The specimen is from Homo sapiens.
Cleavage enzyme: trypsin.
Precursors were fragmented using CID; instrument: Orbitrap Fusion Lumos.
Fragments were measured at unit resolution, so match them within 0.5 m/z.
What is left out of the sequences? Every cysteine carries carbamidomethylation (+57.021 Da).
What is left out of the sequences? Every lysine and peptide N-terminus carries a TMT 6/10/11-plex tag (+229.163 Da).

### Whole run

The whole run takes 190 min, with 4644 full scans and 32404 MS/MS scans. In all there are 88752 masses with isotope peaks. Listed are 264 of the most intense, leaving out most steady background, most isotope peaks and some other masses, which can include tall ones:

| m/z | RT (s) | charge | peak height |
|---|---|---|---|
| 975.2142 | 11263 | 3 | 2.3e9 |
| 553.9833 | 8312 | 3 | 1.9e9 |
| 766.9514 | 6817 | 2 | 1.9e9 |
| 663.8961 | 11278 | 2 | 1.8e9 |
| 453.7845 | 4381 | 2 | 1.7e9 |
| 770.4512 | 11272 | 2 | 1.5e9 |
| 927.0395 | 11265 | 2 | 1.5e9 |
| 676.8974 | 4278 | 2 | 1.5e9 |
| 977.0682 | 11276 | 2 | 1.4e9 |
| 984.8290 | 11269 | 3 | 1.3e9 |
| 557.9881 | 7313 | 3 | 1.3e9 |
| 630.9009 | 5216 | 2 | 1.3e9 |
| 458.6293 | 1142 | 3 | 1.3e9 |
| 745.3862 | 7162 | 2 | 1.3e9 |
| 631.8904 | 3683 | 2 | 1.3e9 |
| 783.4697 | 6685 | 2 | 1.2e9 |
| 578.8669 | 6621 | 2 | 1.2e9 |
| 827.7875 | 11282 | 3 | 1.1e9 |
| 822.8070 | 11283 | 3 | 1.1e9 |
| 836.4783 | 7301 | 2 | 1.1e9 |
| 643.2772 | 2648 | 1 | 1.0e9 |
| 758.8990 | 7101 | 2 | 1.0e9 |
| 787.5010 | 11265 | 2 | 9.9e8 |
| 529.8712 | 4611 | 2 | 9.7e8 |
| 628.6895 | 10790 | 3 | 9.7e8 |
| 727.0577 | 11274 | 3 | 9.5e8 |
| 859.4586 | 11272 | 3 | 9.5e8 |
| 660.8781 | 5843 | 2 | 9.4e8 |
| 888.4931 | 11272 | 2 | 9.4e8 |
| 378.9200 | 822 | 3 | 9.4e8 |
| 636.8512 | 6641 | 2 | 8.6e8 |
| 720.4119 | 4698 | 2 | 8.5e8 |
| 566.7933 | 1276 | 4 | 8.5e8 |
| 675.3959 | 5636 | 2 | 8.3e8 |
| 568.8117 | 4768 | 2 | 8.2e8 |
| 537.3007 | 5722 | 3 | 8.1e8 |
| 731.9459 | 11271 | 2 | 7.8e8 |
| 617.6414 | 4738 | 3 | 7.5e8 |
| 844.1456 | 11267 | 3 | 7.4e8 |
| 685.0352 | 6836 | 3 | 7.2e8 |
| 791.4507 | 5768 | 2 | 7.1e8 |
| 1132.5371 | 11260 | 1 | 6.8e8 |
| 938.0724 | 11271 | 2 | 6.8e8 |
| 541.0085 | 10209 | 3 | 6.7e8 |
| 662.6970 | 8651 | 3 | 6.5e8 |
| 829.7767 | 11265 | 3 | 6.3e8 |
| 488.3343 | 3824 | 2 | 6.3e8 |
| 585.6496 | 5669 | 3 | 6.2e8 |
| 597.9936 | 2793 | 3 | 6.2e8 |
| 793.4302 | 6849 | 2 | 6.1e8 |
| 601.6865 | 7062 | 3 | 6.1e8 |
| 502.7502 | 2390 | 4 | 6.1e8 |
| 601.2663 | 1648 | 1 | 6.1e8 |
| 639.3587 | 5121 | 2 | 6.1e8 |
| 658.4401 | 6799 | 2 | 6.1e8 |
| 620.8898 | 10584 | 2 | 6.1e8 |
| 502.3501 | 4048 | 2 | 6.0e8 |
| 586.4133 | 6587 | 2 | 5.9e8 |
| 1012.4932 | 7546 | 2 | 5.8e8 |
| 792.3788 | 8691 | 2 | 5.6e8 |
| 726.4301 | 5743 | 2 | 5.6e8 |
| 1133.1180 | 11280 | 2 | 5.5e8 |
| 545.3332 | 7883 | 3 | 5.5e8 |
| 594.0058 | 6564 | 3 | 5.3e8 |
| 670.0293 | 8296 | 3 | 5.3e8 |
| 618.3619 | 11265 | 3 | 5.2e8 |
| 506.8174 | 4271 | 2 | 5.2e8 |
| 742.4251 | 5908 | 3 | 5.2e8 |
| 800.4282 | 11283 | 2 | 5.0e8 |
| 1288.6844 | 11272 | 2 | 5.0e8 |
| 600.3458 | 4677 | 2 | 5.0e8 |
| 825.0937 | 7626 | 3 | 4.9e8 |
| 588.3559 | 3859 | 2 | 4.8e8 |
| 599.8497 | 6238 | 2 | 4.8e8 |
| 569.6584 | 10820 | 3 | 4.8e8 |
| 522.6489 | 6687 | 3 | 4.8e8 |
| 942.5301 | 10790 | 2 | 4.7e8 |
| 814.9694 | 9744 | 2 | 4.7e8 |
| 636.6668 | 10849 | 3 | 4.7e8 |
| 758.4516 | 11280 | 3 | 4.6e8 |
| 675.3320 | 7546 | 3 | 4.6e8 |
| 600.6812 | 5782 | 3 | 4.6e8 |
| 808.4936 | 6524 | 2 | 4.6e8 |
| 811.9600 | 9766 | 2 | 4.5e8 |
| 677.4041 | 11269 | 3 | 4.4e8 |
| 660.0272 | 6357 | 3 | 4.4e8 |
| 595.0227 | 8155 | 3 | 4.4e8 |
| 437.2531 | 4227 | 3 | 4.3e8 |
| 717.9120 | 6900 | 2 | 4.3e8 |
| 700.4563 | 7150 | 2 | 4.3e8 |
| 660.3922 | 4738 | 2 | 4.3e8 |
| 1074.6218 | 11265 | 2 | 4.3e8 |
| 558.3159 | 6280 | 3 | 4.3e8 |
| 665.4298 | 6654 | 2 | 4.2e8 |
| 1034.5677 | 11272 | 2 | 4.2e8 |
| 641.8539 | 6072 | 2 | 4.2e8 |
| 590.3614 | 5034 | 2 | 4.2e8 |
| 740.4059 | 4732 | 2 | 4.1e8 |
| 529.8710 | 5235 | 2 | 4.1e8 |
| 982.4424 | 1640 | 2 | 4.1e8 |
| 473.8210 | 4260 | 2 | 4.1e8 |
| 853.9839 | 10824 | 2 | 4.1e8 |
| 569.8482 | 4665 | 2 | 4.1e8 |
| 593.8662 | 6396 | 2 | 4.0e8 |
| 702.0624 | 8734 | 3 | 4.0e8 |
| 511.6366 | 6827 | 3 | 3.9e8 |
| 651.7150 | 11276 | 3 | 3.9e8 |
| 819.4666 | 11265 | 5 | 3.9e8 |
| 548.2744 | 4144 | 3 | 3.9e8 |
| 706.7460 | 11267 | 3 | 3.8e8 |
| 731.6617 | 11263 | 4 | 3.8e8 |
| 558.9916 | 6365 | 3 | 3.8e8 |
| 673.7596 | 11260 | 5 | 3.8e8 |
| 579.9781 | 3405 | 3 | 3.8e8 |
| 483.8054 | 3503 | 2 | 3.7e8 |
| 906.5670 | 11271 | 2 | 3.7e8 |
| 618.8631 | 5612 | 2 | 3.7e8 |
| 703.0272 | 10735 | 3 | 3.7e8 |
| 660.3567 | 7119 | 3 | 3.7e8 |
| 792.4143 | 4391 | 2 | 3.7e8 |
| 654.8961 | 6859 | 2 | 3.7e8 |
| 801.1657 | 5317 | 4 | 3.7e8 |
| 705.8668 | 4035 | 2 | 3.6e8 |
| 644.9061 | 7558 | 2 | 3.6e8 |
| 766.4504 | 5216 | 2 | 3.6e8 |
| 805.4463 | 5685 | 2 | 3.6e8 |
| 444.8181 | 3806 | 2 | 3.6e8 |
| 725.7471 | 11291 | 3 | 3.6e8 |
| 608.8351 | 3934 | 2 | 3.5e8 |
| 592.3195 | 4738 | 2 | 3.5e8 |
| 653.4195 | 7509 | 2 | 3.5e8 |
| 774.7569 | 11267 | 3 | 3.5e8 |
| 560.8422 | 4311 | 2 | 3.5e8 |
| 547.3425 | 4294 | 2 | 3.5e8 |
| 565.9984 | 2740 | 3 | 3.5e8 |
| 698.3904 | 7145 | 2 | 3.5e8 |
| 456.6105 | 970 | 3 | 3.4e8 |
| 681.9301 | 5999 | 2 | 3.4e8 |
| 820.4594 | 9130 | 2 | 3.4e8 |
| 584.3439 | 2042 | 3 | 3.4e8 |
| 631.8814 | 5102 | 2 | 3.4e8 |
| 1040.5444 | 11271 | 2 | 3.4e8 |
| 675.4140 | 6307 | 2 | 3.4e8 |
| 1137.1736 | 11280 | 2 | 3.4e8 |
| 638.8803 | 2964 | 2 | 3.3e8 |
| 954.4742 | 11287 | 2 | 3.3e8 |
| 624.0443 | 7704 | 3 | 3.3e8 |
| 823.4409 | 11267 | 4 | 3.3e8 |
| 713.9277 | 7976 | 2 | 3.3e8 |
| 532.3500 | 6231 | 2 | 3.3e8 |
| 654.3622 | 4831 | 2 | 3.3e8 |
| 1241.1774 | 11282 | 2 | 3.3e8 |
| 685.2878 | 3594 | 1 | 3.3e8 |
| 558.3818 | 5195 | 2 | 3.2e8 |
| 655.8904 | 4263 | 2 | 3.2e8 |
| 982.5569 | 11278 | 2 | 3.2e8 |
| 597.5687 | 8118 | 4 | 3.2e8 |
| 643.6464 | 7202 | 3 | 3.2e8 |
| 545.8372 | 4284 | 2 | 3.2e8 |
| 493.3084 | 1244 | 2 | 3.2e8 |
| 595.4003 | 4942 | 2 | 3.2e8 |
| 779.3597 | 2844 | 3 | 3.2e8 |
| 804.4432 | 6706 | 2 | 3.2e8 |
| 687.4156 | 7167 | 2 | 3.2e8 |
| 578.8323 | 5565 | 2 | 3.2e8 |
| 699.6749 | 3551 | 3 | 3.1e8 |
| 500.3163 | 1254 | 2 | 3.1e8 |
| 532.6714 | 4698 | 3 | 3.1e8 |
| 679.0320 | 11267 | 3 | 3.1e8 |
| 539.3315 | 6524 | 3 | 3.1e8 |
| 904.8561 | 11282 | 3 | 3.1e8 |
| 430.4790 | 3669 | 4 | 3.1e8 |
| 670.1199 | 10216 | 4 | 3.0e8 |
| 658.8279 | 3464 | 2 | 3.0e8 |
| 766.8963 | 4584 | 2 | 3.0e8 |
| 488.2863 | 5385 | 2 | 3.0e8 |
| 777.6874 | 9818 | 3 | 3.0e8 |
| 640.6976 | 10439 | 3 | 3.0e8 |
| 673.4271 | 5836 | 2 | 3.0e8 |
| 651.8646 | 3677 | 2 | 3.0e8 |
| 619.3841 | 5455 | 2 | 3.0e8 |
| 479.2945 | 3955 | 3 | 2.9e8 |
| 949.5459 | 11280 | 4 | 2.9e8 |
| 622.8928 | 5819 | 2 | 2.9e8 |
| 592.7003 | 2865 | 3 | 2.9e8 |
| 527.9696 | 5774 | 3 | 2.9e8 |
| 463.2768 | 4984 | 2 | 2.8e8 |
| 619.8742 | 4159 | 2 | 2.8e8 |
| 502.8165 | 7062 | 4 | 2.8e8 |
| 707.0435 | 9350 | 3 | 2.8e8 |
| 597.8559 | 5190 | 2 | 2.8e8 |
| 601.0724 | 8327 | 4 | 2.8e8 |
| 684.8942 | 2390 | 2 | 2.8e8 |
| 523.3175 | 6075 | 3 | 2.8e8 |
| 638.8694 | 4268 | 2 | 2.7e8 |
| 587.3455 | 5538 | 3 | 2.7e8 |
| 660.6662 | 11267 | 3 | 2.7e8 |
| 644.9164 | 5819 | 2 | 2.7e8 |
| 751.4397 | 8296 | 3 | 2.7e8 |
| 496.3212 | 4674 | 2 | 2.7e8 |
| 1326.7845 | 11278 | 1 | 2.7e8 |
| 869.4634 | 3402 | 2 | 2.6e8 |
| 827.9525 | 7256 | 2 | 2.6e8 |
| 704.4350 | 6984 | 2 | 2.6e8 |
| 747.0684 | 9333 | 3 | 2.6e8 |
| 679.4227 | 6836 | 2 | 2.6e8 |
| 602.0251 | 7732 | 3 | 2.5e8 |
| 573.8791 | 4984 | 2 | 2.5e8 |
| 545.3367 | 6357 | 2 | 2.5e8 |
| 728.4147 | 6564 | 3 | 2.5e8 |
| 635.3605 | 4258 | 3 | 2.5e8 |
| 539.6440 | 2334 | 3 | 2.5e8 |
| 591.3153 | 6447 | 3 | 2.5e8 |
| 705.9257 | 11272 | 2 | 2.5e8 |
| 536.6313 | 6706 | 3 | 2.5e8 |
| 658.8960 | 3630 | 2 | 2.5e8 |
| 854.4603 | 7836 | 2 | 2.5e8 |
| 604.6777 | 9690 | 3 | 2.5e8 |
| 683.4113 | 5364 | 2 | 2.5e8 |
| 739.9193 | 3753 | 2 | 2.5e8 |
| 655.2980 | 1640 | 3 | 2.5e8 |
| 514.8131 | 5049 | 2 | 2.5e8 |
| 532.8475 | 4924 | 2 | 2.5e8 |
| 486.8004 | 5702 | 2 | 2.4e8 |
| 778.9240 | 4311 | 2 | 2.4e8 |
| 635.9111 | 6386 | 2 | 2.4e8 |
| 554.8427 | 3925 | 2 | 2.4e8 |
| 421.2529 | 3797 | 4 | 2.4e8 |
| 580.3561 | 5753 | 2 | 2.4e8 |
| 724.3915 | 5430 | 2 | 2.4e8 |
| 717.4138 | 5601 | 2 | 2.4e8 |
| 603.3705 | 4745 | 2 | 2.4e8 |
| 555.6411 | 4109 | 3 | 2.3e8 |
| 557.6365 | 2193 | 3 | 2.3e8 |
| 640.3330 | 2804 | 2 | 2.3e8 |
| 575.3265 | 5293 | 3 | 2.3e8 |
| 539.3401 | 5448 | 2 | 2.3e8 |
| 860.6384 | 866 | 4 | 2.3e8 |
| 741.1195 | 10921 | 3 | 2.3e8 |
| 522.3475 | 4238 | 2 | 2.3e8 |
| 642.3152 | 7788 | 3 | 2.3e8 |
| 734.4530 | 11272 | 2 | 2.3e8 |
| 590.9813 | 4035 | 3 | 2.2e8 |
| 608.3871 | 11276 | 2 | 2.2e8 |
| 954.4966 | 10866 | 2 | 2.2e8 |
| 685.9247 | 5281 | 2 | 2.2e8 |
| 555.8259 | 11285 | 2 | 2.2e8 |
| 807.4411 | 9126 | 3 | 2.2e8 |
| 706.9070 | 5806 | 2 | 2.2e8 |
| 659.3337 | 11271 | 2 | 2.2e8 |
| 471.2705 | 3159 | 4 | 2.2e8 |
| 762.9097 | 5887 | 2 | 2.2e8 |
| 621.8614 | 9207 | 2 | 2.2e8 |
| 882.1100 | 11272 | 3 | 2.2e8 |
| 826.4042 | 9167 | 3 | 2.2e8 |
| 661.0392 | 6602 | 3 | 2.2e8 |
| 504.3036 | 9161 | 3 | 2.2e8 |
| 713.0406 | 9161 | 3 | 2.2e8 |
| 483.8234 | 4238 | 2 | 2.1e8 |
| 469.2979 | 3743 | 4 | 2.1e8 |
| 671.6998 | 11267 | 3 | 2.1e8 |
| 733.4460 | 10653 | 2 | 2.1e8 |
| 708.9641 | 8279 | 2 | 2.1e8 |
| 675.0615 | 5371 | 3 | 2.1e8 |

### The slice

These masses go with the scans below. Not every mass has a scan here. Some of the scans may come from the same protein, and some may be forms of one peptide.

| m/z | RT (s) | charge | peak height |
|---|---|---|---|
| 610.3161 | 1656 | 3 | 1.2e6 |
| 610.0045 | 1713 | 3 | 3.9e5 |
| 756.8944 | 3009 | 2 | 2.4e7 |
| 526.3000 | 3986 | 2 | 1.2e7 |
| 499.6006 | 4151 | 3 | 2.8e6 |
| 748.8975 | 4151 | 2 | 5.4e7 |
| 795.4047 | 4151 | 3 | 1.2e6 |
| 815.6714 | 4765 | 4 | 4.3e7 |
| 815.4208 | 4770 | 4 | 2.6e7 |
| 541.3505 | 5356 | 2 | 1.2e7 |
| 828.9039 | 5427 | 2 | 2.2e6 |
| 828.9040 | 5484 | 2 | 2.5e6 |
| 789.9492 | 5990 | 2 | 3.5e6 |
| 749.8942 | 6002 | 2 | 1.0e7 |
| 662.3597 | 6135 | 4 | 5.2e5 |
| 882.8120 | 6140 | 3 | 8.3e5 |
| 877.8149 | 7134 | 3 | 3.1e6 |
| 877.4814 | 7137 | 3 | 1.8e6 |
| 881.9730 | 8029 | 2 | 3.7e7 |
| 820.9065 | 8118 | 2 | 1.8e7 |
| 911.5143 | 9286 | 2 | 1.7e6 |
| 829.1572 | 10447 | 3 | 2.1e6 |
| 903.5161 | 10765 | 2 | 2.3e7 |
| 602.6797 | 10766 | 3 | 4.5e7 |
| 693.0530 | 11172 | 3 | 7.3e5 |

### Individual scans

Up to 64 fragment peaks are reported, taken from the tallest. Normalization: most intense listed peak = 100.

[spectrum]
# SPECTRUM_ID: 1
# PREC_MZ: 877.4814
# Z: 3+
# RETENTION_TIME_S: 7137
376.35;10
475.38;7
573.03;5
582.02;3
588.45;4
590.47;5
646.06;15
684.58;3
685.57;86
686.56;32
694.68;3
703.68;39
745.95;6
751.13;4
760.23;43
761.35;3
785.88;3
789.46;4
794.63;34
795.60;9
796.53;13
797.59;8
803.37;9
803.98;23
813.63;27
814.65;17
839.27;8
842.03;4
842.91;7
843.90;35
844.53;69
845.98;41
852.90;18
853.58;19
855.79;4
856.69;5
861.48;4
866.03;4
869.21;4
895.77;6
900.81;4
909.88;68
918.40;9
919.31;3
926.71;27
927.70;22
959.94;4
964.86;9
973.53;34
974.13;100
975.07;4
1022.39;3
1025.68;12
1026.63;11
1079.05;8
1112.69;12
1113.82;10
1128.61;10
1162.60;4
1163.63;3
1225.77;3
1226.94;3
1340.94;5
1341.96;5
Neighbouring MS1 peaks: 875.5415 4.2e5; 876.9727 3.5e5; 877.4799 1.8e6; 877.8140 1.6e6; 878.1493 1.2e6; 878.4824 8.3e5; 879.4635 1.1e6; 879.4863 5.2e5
Possible peptides:
#1 STSSAMSGSHQDLSVIQPIVK (near certain, 99%)
Source protein: Rab-3A-interacting protein (RAB3IP, Q96QF0)
Annotation: 376.35 y1; 475.38 y2; 582.02 b10++; 588.45 y3; 646.06 b11++; 685.57 y4; 686.56 y4 iso1; 703.68 b12++; 760.23 b13++; 796.53 y5-NH3; 797.59 y5-NH3 iso1; 803.37 b14++ or y12++; 813.63 y5; 814.65 y5 iso1; 843.90 b15-H2O++; 852.90 b15++; 909.88 b16++; 926.71 y6; 973.53 b17++; 1025.68 y7 or b9; 1112.69 y8; 1113.82 y8 iso1; 1162.60 b10; 1163.63 b10 iso1; 1225.77 y9; 1340.94 y10; 1341.96 y10 iso1

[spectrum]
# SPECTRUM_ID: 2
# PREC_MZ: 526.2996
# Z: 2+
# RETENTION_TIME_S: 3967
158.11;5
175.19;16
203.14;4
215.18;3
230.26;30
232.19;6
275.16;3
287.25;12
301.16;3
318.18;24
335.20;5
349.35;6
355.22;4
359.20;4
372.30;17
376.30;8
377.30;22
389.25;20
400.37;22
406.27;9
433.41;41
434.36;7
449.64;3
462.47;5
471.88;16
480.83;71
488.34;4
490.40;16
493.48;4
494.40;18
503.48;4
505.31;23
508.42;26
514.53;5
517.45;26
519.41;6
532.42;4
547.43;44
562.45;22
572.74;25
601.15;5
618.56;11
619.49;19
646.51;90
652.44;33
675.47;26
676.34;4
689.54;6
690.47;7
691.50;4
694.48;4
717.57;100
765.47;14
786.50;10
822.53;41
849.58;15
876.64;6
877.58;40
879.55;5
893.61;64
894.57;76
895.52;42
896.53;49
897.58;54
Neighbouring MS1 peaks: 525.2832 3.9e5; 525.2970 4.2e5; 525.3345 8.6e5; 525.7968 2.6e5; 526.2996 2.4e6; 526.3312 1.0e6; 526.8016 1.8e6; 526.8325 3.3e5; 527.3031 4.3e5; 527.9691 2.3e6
Possible peptides:
#1 GLFVACR (near certain, 99%)
Source protein: DNA ligase 1 (LIG1, P18858)
Annotation: 158.11 y1-NH3; 175.19 y1; 287.25 b1; 318.18 y2-NH3; 335.20 y2; 372.30 a2; 389.25 y3-NH3; 400.37 b2; 406.27 y3; 488.34 y4-NH3; 505.31 y4; 517.45 prec-H2O++; 519.41 a3; 547.43 b3; 646.51 b4; 652.44 y5; 689.54 a5; 717.57 b5; 765.47 y6; 849.58 a6; 877.58 b6

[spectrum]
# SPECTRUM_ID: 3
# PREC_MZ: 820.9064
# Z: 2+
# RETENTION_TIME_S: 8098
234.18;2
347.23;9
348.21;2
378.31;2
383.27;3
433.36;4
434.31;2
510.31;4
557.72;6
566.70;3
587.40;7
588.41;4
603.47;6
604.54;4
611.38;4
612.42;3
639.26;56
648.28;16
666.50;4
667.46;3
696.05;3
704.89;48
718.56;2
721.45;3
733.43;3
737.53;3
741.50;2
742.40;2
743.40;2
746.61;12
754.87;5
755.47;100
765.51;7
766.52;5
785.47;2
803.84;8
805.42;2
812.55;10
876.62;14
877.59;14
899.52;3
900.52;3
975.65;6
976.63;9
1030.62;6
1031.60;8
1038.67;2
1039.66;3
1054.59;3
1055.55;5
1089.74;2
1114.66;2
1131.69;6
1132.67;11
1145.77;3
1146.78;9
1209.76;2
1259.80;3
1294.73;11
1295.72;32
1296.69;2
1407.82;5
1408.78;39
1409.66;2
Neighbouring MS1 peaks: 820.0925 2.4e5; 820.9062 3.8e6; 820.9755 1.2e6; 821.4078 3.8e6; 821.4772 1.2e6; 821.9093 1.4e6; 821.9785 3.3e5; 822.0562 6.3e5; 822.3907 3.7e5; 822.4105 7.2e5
Possible peptides:
#1 ELDPTNMTYITN (very likely, 90%)
Source protein: Stress-induced-phosphoprotein 1 (STIP1, P31948)
Annotation: 234.18 y2; 347.23 y3; 510.31 y4; 587.40 b3; 611.38 y5; 666.50 b4-H2O; 785.47 b5; 899.52 b6; 1030.62 b7; 1054.59 y9; 1114.66 b8-NH3; 1131.69 b8; 1294.73 b9; 1407.82 b10

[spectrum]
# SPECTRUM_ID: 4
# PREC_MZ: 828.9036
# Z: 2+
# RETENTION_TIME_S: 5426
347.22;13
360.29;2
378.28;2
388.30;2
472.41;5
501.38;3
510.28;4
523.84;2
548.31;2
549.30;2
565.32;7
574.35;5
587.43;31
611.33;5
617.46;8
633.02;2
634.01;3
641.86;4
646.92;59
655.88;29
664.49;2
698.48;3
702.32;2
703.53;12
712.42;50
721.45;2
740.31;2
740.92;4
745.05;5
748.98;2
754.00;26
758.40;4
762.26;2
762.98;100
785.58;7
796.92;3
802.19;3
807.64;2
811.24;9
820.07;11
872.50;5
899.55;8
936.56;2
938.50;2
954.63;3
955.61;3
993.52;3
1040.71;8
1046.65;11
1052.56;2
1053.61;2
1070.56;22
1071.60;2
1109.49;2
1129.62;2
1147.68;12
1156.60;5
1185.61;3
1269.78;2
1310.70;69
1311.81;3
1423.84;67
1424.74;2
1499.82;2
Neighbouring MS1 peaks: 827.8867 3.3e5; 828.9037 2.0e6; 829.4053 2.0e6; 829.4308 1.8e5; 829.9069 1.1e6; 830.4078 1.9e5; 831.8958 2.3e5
Compared with scan 3, this peptide measures about 15.99 Da heavier. Recurring here: scan 3's b3, b5, b6, y3, y4 and y5. Moved by the same mass: that scan's b7 to 1046.65, b8 to 1147.68, b9 to 1310.70, b10 to 1423.84, y9 to 1070.56.
Possible peptides:
#1 ELDPTNM[+15.9949]TYITN (near certain, 99%)
Source protein: Stress-induced-phosphoprotein 1 (STIP1, P31948)
Annotation: 347.22 y3; 472.41 b2; 510.28 y4; 587.43 b3; 611.33 y5; 758.40 y6; 785.58 b5; 820.07 prec-H2O++; 872.50 y7; 899.55 b6; 1046.65 b7; 1052.56 y9-H2O; 1053.61 y9-NH3; 1070.56 y9; 1071.60 y9 iso1; 1129.62 b8-H2O; 1147.68 b8; 1185.61 y10; 1310.70 b9; 1311.81 b9 iso1; 1423.84 b10; 1424.74 b10 iso1

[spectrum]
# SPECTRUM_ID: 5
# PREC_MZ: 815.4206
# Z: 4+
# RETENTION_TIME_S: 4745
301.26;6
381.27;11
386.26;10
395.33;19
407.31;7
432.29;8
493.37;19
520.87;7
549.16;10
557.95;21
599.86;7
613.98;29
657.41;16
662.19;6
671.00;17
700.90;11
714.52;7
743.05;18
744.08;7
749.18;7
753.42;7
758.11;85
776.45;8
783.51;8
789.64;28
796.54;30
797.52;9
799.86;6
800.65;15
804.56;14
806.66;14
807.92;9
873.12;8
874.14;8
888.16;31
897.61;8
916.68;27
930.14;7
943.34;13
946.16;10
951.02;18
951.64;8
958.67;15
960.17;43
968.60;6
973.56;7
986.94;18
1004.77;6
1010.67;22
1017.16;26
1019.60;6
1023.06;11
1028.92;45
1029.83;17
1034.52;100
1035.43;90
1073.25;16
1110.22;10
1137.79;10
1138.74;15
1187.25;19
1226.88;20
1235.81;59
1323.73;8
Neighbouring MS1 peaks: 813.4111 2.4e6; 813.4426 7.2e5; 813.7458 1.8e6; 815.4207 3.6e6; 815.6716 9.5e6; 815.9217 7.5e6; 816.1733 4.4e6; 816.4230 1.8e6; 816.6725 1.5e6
Possible peptides:
#1 AMKPPGGESSNLFGSPEEATPSSRPNR (near certain, 99%)
Source protein: Jupiter microtubule associated homolog 2 (JPT2, Q9H910)
Annotation: 301.26 b1; 386.26 y3; 395.33 b3++; 407.31 y7++; 432.29 b2; 493.37 y9++; 520.87 b6++; 557.95 y10++; 613.98 b8++; 657.41 b9++; 671.00 y12++; 700.90 b10++; 714.52 y13++; 743.05 y14++; 758.11 b11++; 789.64 b3; 873.12 y16++; 888.16 b13++; 916.68 b14++; 930.14 y17++; 943.34 y25+++; 951.02 b15-H2O++; 958.67 b24+++; 960.17 b15++; 968.60 y9-NH3; 973.56 y18++; 986.94 y26+++; 1017.16 y19++; 1028.92 b26+++; 1073.25 b17++; 1110.22 y21++; 1137.79 b18++; 1138.74 y22++; 1187.25 y23++; 1226.88 b8 or y24-H2O++; 1235.81 y24++; 1323.73 y12-NH3

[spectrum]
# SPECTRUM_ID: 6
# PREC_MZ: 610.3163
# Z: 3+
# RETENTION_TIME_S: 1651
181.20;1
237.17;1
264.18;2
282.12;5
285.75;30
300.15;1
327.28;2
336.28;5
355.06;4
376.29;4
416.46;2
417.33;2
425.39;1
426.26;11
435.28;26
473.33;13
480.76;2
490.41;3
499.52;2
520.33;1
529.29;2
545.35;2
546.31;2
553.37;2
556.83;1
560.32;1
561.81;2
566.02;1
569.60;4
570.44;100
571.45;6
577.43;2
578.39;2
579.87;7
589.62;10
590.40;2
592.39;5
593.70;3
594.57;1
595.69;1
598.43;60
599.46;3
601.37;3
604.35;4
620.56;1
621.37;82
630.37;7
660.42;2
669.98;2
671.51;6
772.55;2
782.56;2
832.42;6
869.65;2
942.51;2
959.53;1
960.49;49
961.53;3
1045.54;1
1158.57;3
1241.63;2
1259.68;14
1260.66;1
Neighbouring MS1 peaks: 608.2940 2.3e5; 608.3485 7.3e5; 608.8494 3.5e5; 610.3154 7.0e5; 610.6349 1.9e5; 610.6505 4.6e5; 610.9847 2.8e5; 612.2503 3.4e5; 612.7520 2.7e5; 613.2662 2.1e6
Possible peptides:
#1 EGEDGDQPTTPPK (near certain, 99%)
Source protein: DNA ligase 1 (LIG1, P18858)
Annotation: 285.75 y3++; 336.28 y4++; 376.29 y1; 426.26 y6-H2O++; 435.28 y6++; 473.33 y2; 480.76 b7++; 490.41 y7-H2O++; 529.29 b8++; 545.35 b3; 570.44 y3; 571.45 y3 iso1; 579.87 b9++; 604.35 prec-H2O+++; 621.37 b10-H2O++; 630.37 b10++; 660.42 b4; 671.51 y4; 832.42 b6; 869.65 y6; 960.49 b7; 961.53 b7 iso1; 1158.57 b9; 1259.68 b10; 1260.66 b10 iso1

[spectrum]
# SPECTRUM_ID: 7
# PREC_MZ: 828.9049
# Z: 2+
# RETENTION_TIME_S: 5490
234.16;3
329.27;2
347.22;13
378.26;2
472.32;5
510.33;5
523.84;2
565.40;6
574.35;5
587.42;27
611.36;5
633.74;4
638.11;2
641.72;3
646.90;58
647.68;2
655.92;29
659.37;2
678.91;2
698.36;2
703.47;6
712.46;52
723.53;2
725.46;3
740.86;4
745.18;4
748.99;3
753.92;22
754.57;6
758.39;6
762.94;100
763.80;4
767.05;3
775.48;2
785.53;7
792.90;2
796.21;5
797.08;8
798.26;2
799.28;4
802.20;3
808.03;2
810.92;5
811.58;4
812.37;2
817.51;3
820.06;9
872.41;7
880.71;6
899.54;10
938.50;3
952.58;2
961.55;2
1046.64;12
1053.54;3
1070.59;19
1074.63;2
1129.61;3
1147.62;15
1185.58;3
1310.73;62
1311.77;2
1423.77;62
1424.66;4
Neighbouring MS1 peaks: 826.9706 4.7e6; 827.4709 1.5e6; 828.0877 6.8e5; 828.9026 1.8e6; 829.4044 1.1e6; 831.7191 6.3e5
The same precursor as scan 4. Recurring here: that scan's b10, y3, y4, y5, y6, y7, y9 and y10.
Possible peptides:
#1 ELDPTNM[+15.9949]TYITN (near certain, 99%)
Source protein: Stress-induced-phosphoprotein 1 (STIP1, P31948)
Annotation: 234.16 y2; 329.27 y3-H2O; 347.22 y3; 472.32 b2; 510.33 y4; 587.42 b3; 611.36 y5; 758.39 y6; 785.53 b5; 820.06 prec-H2O++; 872.41 y7; 899.54 b6; 1046.64 b7; 1053.54 y9-NH3; 1070.59 y9; 1129.61 b8-H2O; 1147.62 b8; 1185.58 y10; 1310.73 b9; 1311.77 b9 iso1; 1423.77 b10; 1424.66 b10 iso1

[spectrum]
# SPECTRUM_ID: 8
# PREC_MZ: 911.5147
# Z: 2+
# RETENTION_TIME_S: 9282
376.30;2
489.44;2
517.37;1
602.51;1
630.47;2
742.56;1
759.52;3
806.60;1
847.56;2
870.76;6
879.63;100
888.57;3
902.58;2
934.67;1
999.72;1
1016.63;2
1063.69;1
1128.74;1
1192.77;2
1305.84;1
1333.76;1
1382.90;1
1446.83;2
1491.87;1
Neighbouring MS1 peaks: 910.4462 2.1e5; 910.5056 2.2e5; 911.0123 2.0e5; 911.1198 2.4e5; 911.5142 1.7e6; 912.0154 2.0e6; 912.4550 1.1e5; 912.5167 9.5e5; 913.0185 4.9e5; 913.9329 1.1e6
Possible peptides:
#1 TWLEEQGM[+15.9949]ILK (near certain, 99%)
Source protein: DNA ligase 1 (LIG1, P18858)
Annotation: 376.30 y1; 517.37 b2; 630.47 b3; 759.52 b4; 888.57 b5; 902.58 prec-H2O++; 1016.63 b6; 1333.76 b9; 1446.83 b10

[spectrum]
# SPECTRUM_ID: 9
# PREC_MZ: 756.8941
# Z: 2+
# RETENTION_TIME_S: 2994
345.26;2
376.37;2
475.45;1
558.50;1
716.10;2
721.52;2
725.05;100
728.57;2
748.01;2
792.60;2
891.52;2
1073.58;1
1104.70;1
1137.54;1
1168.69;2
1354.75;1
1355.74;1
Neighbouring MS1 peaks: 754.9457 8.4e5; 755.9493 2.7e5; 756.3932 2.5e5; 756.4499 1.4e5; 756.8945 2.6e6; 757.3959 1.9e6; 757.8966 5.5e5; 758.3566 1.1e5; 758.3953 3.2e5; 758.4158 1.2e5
Possible peptides:
#1 DSCEGLM[+15.9949]VK (very likely, 90%)
Source protein: DNA ligase 1 (LIG1, P18858)
Annotation: 345.26 b1; 376.37 y1; 475.45 y2; 721.52 b4; 748.01 prec-H2O++; 891.52 b6; 1137.54 b8

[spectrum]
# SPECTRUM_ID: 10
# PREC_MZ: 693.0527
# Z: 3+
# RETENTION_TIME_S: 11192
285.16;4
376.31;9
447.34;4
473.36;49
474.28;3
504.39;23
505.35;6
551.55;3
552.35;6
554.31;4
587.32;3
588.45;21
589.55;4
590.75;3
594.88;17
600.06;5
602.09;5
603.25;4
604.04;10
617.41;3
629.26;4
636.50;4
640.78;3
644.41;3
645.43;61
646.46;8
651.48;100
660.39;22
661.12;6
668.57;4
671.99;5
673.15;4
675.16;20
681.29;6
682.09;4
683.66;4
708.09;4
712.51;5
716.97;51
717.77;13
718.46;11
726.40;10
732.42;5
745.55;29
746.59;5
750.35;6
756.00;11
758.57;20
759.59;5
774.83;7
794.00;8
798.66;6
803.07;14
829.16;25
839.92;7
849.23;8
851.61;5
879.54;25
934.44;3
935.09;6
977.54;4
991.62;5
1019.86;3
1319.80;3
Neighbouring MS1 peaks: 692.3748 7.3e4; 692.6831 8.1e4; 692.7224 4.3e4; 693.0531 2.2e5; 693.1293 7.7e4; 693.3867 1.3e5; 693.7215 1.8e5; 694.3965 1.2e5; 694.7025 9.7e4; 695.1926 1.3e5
Possible peptides:
#1 TLCQFPETLLGDPK (near certain, 99%)
Source protein: Potassium voltage-gated channel subfamily A member 3 (KCNA3, P22001)
Annotation: 376.31 y1; 473.36 y2; 474.28 y2 iso1; 551.55 y8++; 588.45 y3; 589.55 y3 iso1; 594.88 b8-H2O++; 600.06 y9++; 604.04 b8++; 645.43 y4; 646.46 y4 iso1; 651.48 b9-H2O++; 660.39 b9++; 716.97 b10++; 732.42 b4; 745.55 b11++; 758.57 y5; 759.59 y5 iso1; 794.00 b12-H2O++; 803.07 b12++; 879.54 b5; 1319.80 b9

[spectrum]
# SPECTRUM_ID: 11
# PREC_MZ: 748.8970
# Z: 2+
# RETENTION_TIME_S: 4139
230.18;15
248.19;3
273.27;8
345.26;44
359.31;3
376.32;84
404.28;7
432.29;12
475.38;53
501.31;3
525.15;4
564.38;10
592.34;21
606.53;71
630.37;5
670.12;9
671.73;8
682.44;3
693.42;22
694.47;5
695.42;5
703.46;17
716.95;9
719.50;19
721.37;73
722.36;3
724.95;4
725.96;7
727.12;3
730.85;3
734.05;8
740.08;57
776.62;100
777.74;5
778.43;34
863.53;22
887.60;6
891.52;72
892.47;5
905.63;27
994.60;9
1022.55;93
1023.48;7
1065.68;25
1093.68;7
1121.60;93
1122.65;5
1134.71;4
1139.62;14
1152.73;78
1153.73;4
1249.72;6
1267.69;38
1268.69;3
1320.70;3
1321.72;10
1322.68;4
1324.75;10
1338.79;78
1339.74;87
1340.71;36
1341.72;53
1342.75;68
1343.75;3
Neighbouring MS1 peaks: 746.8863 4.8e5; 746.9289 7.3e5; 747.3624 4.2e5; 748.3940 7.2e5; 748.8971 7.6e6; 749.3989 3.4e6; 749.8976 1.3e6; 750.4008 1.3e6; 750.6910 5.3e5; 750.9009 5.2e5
Compared with scan 9, this peptide measures about 15.99 Da lighter. The peaks in common include that scan's b1, b4, b6, y1 and y2. Moved by the same mass: scan 9's b8 to 1121.60.
Possible peptides:
#1 DSCEGLMVK (near certain, 99%)
Source protein: DNA ligase 1 (LIG1, P18858)
Annotation: 345.26 b1; 359.31 y1-NH3; 376.32 y1; 404.28 a2; 432.29 b2; 475.38 y2; 564.38 a3; 592.34 b3; 606.53 y3; 693.42 a4; 703.46 b4-H2O; 719.50 y4; 721.37 b4; 722.36 b4 iso1; 740.08 prec-H2O++; 776.62 y5; 777.74 y5 iso1; 778.43 b5; 863.53 a6; 887.60 y6-H2O; 891.52 b6; 892.47 b6 iso1; 905.63 y6; 994.60 a7; 1022.55 b7; 1023.48 b7 iso1; 1065.68 y7; 1093.68 a8; 1121.60 b8; 1122.65 b8 iso1; 1134.71 y8-H2O; 1152.73 y8; 1153.73 y8 iso1

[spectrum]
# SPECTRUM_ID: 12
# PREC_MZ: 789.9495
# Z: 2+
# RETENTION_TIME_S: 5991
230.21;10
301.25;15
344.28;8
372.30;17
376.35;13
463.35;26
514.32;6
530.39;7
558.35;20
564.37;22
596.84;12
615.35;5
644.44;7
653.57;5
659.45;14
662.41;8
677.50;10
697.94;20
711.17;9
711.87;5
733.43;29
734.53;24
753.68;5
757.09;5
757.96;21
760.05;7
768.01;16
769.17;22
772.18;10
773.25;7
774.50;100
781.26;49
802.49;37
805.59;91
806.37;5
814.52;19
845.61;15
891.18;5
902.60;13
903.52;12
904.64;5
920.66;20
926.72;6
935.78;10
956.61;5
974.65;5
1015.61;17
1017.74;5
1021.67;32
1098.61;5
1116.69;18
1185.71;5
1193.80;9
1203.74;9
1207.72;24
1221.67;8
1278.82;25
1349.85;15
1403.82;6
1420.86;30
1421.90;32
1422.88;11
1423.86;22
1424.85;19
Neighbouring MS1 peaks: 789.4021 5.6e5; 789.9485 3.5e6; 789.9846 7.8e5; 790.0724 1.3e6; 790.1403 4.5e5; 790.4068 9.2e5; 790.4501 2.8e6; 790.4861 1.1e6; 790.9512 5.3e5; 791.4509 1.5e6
Possible peptides:
#1 AAWTDAGLTSK (near certain, 99%)
Source protein: PR domain zinc finger protein 2 (PRDM2, Q13029)
Annotation: 301.25 b1; 344.28 a2; 372.30 b2; 376.35 y1; 463.35 y2; 530.39 a3; 558.35 b3; 564.37 y3; 659.45 b4; 677.50 y4; 734.53 y5; 774.50 b5; 781.26 prec-H2O++; 805.59 y6; 845.61 b6; 902.60 b7 or y7-H2O; 920.66 y7; 1015.61 b8; 1021.67 y8; 1098.61 b9-H2O; 1116.69 b9; 1185.71 b10-H2O; 1203.74 b10; 1207.72 y9; 1278.82 y10

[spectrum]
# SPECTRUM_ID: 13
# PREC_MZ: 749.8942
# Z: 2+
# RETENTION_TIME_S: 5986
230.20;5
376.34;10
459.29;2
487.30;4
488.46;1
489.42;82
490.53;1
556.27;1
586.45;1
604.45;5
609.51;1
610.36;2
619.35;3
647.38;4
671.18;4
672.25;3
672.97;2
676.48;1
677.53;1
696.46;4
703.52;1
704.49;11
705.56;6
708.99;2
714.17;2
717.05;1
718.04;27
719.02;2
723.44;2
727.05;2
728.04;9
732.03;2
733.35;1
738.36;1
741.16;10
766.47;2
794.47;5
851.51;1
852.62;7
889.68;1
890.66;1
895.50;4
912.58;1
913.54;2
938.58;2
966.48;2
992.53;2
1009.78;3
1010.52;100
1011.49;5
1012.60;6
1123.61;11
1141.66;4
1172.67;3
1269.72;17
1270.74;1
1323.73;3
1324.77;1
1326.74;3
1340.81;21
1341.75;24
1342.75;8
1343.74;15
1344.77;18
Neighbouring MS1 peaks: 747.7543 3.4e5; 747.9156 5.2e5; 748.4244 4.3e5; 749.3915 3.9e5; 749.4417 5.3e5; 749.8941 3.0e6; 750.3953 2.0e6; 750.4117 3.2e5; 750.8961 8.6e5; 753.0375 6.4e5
Possible peptides:
#1 PCCFTDLK (near certain, 99%)
Source protein: N-alpha-acetyltransferase 25, NatB auxiliary subunit (NAA25, Q14CX7)
Annotation: 376.34 y1; 487.30 b2; 488.46 b2 iso1; 489.42 y2; 490.53 y2 iso1; 604.45 y3; 619.35 a3; 647.38 b3; 741.16 prec-H2O++; 766.47 a4; 794.47 b4; 852.62 y5; 895.50 b5; 1010.52 b6; 1011.49 b6 iso1; 1012.60 y6; 1123.61 b7; 1172.67 y7

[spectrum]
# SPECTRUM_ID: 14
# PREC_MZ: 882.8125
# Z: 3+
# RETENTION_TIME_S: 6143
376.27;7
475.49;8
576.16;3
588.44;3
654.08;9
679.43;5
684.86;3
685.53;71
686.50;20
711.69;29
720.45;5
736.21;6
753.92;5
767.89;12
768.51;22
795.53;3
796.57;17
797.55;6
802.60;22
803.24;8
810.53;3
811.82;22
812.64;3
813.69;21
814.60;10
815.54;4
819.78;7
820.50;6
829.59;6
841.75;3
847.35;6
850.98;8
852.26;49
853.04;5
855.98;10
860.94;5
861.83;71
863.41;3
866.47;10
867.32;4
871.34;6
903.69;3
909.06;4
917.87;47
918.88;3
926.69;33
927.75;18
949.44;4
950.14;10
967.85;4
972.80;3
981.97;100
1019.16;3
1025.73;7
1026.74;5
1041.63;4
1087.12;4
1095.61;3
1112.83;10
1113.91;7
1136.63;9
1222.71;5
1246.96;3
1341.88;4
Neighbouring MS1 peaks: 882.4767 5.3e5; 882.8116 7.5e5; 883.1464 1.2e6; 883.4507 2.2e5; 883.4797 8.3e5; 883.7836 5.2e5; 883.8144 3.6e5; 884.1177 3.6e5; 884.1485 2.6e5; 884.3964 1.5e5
Relative to scan 1, this peptide measures about 15.99 Da heavier. Shared peaks include that scan's y1, y2, y3, y4, y5, y6 and y8. Moved by the same mass, divided by the ion's charge: that scan's b11++ to 654.08, b12++ to 711.69, b13++ to 767.89, b15++ to 860.94, b16++ to 917.87.
Possible peptides:
#1 STSSAM[+15.9949]SGSHQDLSVIQPIVK (near certain, 99%)
Source protein: Rab-3A-interacting protein (RAB3IP, Q96QF0)
Annotation: 376.27 y1; 475.49 y2; 588.44 y3; 654.08 b11++; 685.53 y4; 686.50 y4 iso1; 711.69 b12++; 767.89 b13++; 796.57 y5-NH3; 797.55 y5-NH3 iso1; 802.60 b14-H2O++; 810.53 b6; 811.82 b14++; 813.69 y5; 814.60 y5 iso1; 852.26 b15-H2O++; 860.94 b15++; 917.87 b16++; 926.69 y6; 927.75 y6 iso1; 981.97 b17++; 1019.16 y17-H2O++; 1025.73 y7; 1026.74 y7 iso1; 1041.63 b9; 1112.83 y8; 1113.91 y8 iso1

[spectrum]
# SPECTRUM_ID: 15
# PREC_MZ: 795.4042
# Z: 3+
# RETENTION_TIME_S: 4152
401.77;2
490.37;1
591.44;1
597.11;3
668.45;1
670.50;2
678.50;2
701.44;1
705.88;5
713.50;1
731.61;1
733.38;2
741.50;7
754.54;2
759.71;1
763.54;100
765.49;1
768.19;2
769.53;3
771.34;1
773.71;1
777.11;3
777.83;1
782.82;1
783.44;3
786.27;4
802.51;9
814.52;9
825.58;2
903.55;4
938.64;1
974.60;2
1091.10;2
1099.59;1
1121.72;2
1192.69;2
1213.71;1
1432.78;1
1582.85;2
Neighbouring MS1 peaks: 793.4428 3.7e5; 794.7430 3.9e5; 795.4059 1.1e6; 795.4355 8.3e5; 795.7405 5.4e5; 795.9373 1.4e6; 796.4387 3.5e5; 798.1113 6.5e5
Possible peptides:
#1 DAPEATPPIAM[+15.9949]AATPPASTSSR (very likely, 90%)
Source protein: Pleckstrin homology-like domain family B member 3 (PHLDB3, Q6NSJ2)
Annotation: 401.77 y8++; 670.50 b11++; 705.88 b12++; 713.50 b5; 741.50 b13++; 777.11 y16-H2O++; 786.27 y16++; 802.51 y8; 814.52 b6; 903.55 y9; 974.60 y10; 1121.72 b9; 1582.85 b14

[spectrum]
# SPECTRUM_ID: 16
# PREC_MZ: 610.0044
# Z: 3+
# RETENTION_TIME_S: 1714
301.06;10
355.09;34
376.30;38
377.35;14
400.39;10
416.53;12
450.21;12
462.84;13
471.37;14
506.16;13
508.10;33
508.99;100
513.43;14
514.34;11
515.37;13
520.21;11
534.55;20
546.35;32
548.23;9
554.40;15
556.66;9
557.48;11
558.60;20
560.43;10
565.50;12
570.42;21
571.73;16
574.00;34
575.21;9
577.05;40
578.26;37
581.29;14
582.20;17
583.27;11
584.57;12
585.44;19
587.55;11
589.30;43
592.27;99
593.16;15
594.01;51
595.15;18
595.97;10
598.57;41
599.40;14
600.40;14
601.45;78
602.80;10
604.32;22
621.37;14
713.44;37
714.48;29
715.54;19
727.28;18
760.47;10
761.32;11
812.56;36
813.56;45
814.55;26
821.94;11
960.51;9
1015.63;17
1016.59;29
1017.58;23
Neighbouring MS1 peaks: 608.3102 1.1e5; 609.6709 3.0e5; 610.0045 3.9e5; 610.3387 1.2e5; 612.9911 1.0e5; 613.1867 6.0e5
Possible peptides:
#1 AAVGGQVPSACSHK with an M+1 precursor (near certain, 99%)
Source protein: Breast cancer type 2 susceptibility protein (BRCA2, P51587)
Annotation: 301.06 b1 or y3++; 376.30 y1; 377.35 y1 iso1; 471.37 b3; 508.10 y7++; 513.43 y2; 534.55 b10++; 585.44 b5; 600.40 y3; 713.44 b6; 760.47 y4; 812.56 b7; 1015.63 y7

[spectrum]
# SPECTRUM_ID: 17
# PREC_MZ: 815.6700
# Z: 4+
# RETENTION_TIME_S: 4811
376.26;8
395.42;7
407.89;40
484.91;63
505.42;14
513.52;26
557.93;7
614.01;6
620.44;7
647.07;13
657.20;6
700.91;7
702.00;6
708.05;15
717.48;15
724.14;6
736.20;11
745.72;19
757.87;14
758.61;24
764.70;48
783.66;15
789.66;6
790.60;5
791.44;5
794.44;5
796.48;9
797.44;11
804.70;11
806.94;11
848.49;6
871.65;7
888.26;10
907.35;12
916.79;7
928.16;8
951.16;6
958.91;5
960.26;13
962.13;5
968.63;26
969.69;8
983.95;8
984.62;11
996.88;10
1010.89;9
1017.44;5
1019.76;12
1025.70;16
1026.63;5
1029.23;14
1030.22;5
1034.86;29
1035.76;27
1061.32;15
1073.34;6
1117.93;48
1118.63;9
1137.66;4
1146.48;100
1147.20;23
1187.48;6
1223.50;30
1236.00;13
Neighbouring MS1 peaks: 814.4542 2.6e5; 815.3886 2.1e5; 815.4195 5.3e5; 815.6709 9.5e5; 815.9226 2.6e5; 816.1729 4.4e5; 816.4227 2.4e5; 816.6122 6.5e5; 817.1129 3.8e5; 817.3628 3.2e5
Against scan 5, the neutral mass is about 1.00 Da heavier. Shared peaks include scan 5's b11++, b13++, b14++, b15++, b18++, y19++, y23++ and y24++.
Possible peptides:
#1 AMKPPGGESSNLFGSPEEATPSSRPN[+0.9840]R (likely, 80%)
Source protein: Jupiter microtubule associated homolog 2 (JPT2, Q9H910), if the peptide is right
Annotation: 395.42 b3++; 407.89 y7++; 700.91 b10++; 717.48 y6; 757.87 b11++; 789.66 b3; 796.48 y7-H2O; 797.44 y7-NH3; 888.26 b13++; 916.79 b14++; 951.16 b15-H2O++; 960.26 b15++; 1017.44 y19++; 1137.66 b18++; 1187.48 y23++; 1223.50 b20++; 1236.00 y24++

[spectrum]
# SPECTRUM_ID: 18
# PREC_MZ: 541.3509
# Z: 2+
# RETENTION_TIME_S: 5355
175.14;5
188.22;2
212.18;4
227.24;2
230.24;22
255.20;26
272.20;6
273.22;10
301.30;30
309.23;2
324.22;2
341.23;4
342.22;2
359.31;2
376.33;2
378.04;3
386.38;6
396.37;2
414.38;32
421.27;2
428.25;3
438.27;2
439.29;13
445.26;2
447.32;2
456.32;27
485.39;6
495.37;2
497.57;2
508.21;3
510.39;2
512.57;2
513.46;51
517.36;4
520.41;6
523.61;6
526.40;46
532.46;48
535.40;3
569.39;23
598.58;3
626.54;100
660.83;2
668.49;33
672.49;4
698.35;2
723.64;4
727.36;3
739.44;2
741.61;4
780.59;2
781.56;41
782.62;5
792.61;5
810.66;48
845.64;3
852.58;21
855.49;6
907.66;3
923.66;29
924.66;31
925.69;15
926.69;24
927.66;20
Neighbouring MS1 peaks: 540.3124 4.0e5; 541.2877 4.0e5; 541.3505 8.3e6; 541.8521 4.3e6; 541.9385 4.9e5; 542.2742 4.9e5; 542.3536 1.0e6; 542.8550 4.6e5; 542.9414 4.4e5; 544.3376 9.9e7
Possible peptides:
#1 ALVLPSPR (near certain, 99%)
Source protein: DNA ligase 1 (LIG1, P18858)
Annotation: 175.14 y1; 255.20 y2-NH3; 272.20 y2; 273.22 a1; 301.30 b1; 341.23 y3-H2O; 359.31 y3; 386.38 a2; 396.37 b2-H2O; 414.38 b2; 438.27 y4-H2O; 439.29 y4-NH3; 456.32 y4; 485.39 a3; 495.37 b3-H2O; 513.46 b3; 532.46 prec-H2O++; 569.39 y5; 598.58 a4; 626.54 b4; 668.49 y6; 723.64 b5; 781.56 y7; 792.61 b6-H2O; 810.66 b6; 907.66 b7

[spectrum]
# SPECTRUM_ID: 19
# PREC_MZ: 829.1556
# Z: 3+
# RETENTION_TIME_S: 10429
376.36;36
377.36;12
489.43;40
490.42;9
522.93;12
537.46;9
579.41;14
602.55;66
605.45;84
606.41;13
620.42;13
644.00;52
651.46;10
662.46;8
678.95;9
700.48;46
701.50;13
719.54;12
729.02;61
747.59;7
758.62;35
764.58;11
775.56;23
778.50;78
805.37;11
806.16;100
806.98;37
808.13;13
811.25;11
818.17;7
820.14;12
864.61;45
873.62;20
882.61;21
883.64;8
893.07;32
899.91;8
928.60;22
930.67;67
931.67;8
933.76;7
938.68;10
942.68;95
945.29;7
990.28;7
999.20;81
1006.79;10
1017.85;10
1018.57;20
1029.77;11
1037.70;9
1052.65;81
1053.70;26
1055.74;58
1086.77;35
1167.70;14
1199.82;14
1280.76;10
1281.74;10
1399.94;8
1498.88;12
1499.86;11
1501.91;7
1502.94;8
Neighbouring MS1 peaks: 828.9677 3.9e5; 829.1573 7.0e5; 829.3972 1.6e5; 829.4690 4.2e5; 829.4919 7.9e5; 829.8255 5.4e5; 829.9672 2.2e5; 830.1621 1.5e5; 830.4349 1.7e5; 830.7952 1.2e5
Possible peptides:
#1 HLGPPQQGLELGVGDGVLLK (near certain, 99%)
Source protein: DNA ligase 1 (LIG1, P18858)
Annotation: 376.36 y1; 377.36 y1 iso1; 489.43 y2; 490.42 y2 iso1; 522.93 b8++; 537.46 b3; 579.41 b9++; 602.55 y3; 644.00 b10++; 700.48 b11++; 729.02 b12++; 758.62 y5; 778.50 b13++; 864.61 b15++; 873.62 y6; 893.07 b16++; 930.67 y7; 931.67 y7 iso1; 933.76 b17-H2O++; 942.68 b17++; 990.28 b18-H2O++; 999.20 b18++; 1029.77 y8; 1055.74 b19++; 1086.77 y9; 1199.82 y10; 1399.94 b11; 1498.88 y13; 1499.86 y13 iso1

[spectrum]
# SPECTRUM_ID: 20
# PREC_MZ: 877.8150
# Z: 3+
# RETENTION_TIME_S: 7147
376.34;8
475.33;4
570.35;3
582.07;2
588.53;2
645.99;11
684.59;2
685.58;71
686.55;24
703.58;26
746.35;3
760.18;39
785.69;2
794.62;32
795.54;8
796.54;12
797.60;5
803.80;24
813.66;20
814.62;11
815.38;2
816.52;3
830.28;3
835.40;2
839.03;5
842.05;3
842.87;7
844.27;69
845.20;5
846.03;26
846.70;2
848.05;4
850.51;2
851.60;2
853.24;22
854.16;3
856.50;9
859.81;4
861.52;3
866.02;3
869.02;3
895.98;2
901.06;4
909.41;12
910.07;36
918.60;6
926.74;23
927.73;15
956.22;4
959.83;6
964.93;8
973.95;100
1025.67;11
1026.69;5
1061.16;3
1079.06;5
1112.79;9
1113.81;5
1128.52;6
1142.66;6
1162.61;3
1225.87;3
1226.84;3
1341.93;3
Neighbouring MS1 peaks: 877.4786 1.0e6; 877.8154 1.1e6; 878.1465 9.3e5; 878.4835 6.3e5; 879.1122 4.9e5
Possible peptides:
#1 STSSAMSGSHQDLSVIQPIVK with an M+1 precursor (very likely, 95%)
Source protein: Rab-3A-interacting protein (RAB3IP, Q96QF0)
Annotation: 376.34 y1; 582.07 b10++; 588.53 y3; 645.99 b11++; 685.58 y4; 686.55 y4 iso1; 703.58 b12++; 760.18 b13++; 796.54 y5-NH3; 797.60 y5-NH3 iso1; 803.80 y12++ or b14++; 813.66 y5; 814.62 y5 iso1; 844.27 b15-H2O++; 853.24 b15++; 909.41 b16++; 926.74 y6; 927.73 y6 iso1; 964.93 b17-H2O++ or b17-NH3++; 973.95 b17++; 1025.67 b9 or y7; 1112.79 y8; 1113.81 y8 iso1; 1162.61 b10; 1225.87 y9

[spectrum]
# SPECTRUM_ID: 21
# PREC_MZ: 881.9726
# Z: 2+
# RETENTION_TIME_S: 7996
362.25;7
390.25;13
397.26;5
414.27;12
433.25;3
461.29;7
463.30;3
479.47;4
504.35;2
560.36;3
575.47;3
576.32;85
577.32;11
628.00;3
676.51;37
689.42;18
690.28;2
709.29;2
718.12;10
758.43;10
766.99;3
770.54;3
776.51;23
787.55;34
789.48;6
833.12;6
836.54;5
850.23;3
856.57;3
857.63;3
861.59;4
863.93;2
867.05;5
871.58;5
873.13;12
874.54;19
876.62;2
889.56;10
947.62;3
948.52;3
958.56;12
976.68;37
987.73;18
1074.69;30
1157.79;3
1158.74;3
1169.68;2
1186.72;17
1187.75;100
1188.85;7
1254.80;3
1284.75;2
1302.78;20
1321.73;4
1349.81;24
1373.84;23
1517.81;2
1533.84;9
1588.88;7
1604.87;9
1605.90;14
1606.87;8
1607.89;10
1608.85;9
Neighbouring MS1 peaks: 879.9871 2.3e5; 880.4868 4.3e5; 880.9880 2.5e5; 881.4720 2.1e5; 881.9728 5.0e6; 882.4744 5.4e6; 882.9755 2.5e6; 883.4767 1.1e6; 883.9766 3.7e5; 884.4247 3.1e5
Possible peptides:
#1 CADLSLSPIYPAAR (near certain, 99%)
Source protein: DNA ligase 1 (LIG1, P18858)
Annotation: 362.25 a1; 390.25 b1; 397.26 y4-NH3; 414.27 y4; 433.25 a2; 461.29 b2; 560.36 y5-NH3; 576.32 b3; 689.42 b4; 690.28 b4 iso1; 758.43 b5-H2O; 770.54 y7-NH3; 776.51 b5; 787.55 y7; 856.57 y8-H2O; 857.63 y8-NH3; 861.59 a6; 871.58 b6-H2O; 873.13 prec-H2O++; 874.54 y8; 889.56 b6; 958.56 b7-H2O; 976.68 b7; 987.73 y9; 1074.69 y10; 1186.72 b9; 1187.75 y11; 1188.85 y11 iso1; 1284.75 y12-H2O; 1302.78 y12; 1321.73 a10; 1349.81 b10; 1373.84 y13; 1517.81 b12; 1588.88 b13

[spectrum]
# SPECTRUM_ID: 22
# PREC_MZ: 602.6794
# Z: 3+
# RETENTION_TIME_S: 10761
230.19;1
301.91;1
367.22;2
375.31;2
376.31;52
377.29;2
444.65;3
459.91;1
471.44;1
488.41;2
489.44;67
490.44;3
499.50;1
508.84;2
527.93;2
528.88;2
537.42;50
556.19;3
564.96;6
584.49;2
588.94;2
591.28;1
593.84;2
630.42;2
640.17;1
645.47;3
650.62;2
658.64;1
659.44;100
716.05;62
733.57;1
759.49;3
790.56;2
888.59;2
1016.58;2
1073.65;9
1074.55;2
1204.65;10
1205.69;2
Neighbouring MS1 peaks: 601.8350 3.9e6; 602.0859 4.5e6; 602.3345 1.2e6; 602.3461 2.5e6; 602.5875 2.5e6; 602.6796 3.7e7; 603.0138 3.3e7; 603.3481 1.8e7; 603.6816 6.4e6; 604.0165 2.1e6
Relative to scan 8, the neutral mass is about 16.00 Da lighter. Shared peaks include that scan's b3, b4, b5, b6 and y1.
Possible peptides:
#1 TWLEEQGMILK (near certain, 99%)
Source protein: DNA ligase 1 (LIG1, P18858)
Annotation: 376.31 y1; 377.29 y1 iso1; 444.65 b5++; 489.44 y2; 490.44 y2 iso1; 537.42 b7++; 630.42 b3; 645.47 y9++; 650.62 b9-H2O++; 659.44 b9++; 716.05 b10++; 733.57 y4; 759.49 b4; 790.56 y5; 888.59 b5; 1016.58 b6; 1073.65 b7; 1074.55 b7 iso1; 1204.65 b8; 1205.69 b8 iso1

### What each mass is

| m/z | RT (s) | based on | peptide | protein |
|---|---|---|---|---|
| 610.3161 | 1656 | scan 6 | EGEDGDQPTTPPK | LIG1 |
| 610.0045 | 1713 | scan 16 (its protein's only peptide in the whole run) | AAVGGQVPSACSHK with an M+1 precursor | BRCA2 (rests on one peptide) |
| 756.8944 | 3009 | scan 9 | DSCEGLM[+15.9949]VK | LIG1 |
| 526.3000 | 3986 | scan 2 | GLFVACR | LIG1 |
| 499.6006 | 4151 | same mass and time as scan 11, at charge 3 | DSCEGLMVK | LIG1 |
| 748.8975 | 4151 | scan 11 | DSCEGLMVK | LIG1 |
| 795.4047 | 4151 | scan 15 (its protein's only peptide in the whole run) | DAPEATPPIAM[+15.9949]AATPPASTSSR | PHLDB3 (rests on one peptide) |
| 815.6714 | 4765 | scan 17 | AMKPPGGESSNLFGSPEEATPSSRPN[+0.9840]R (uncertain) | JPT2, if the peptide is right |
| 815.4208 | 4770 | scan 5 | AMKPPGGESSNLFGSPEEATPSSRPNR | JPT2 |
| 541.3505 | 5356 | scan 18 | ALVLPSPR | LIG1 |
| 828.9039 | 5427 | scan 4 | ELDPTNM[+15.9949]TYITN | STIP1 |
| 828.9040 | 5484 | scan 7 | ELDPTNM[+15.9949]TYITN | STIP1 |
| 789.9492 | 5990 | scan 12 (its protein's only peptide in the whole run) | AAWTDAGLTSK | PRDM2 (rests on one peptide) |
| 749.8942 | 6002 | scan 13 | PCCFTDLK | NAA25 |
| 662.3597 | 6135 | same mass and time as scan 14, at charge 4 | STSSAM[+15.9949]SGSHQDLSVIQPIVK | RAB3IP |
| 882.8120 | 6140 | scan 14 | STSSAM[+15.9949]SGSHQDLSVIQPIVK | RAB3IP |
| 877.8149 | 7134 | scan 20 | STSSAMSGSHQDLSVIQPIVK with an M+1 precursor | RAB3IP |
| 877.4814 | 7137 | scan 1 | STSSAMSGSHQDLSVIQPIVK | RAB3IP |
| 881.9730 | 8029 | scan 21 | CADLSLSPIYPAAR | LIG1 |
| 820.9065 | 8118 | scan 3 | ELDPTNMTYITN | STIP1 |
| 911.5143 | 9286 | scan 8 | TWLEEQGM[+15.9949]ILK | LIG1 |
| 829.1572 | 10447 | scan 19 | HLGPPQQGLELGVGDGVLLK | LIG1 |
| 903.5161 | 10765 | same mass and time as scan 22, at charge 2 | TWLEEQGMILK | LIG1 |
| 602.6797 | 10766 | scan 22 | TWLEEQGMILK | LIG1 |
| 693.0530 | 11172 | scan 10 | TLCQFPETLLGDPK | KCNA3 |

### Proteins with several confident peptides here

- Scans 2, 6, 8, 9, 11, 18, 19, 21 and 22: 7 peptides of DNA ligase 1 (LIG1, P18858). These scans cover residues 174-186, 337-356, 429-435, 494-504, 717-725, 814-821 and 846-859 of its 919 residues.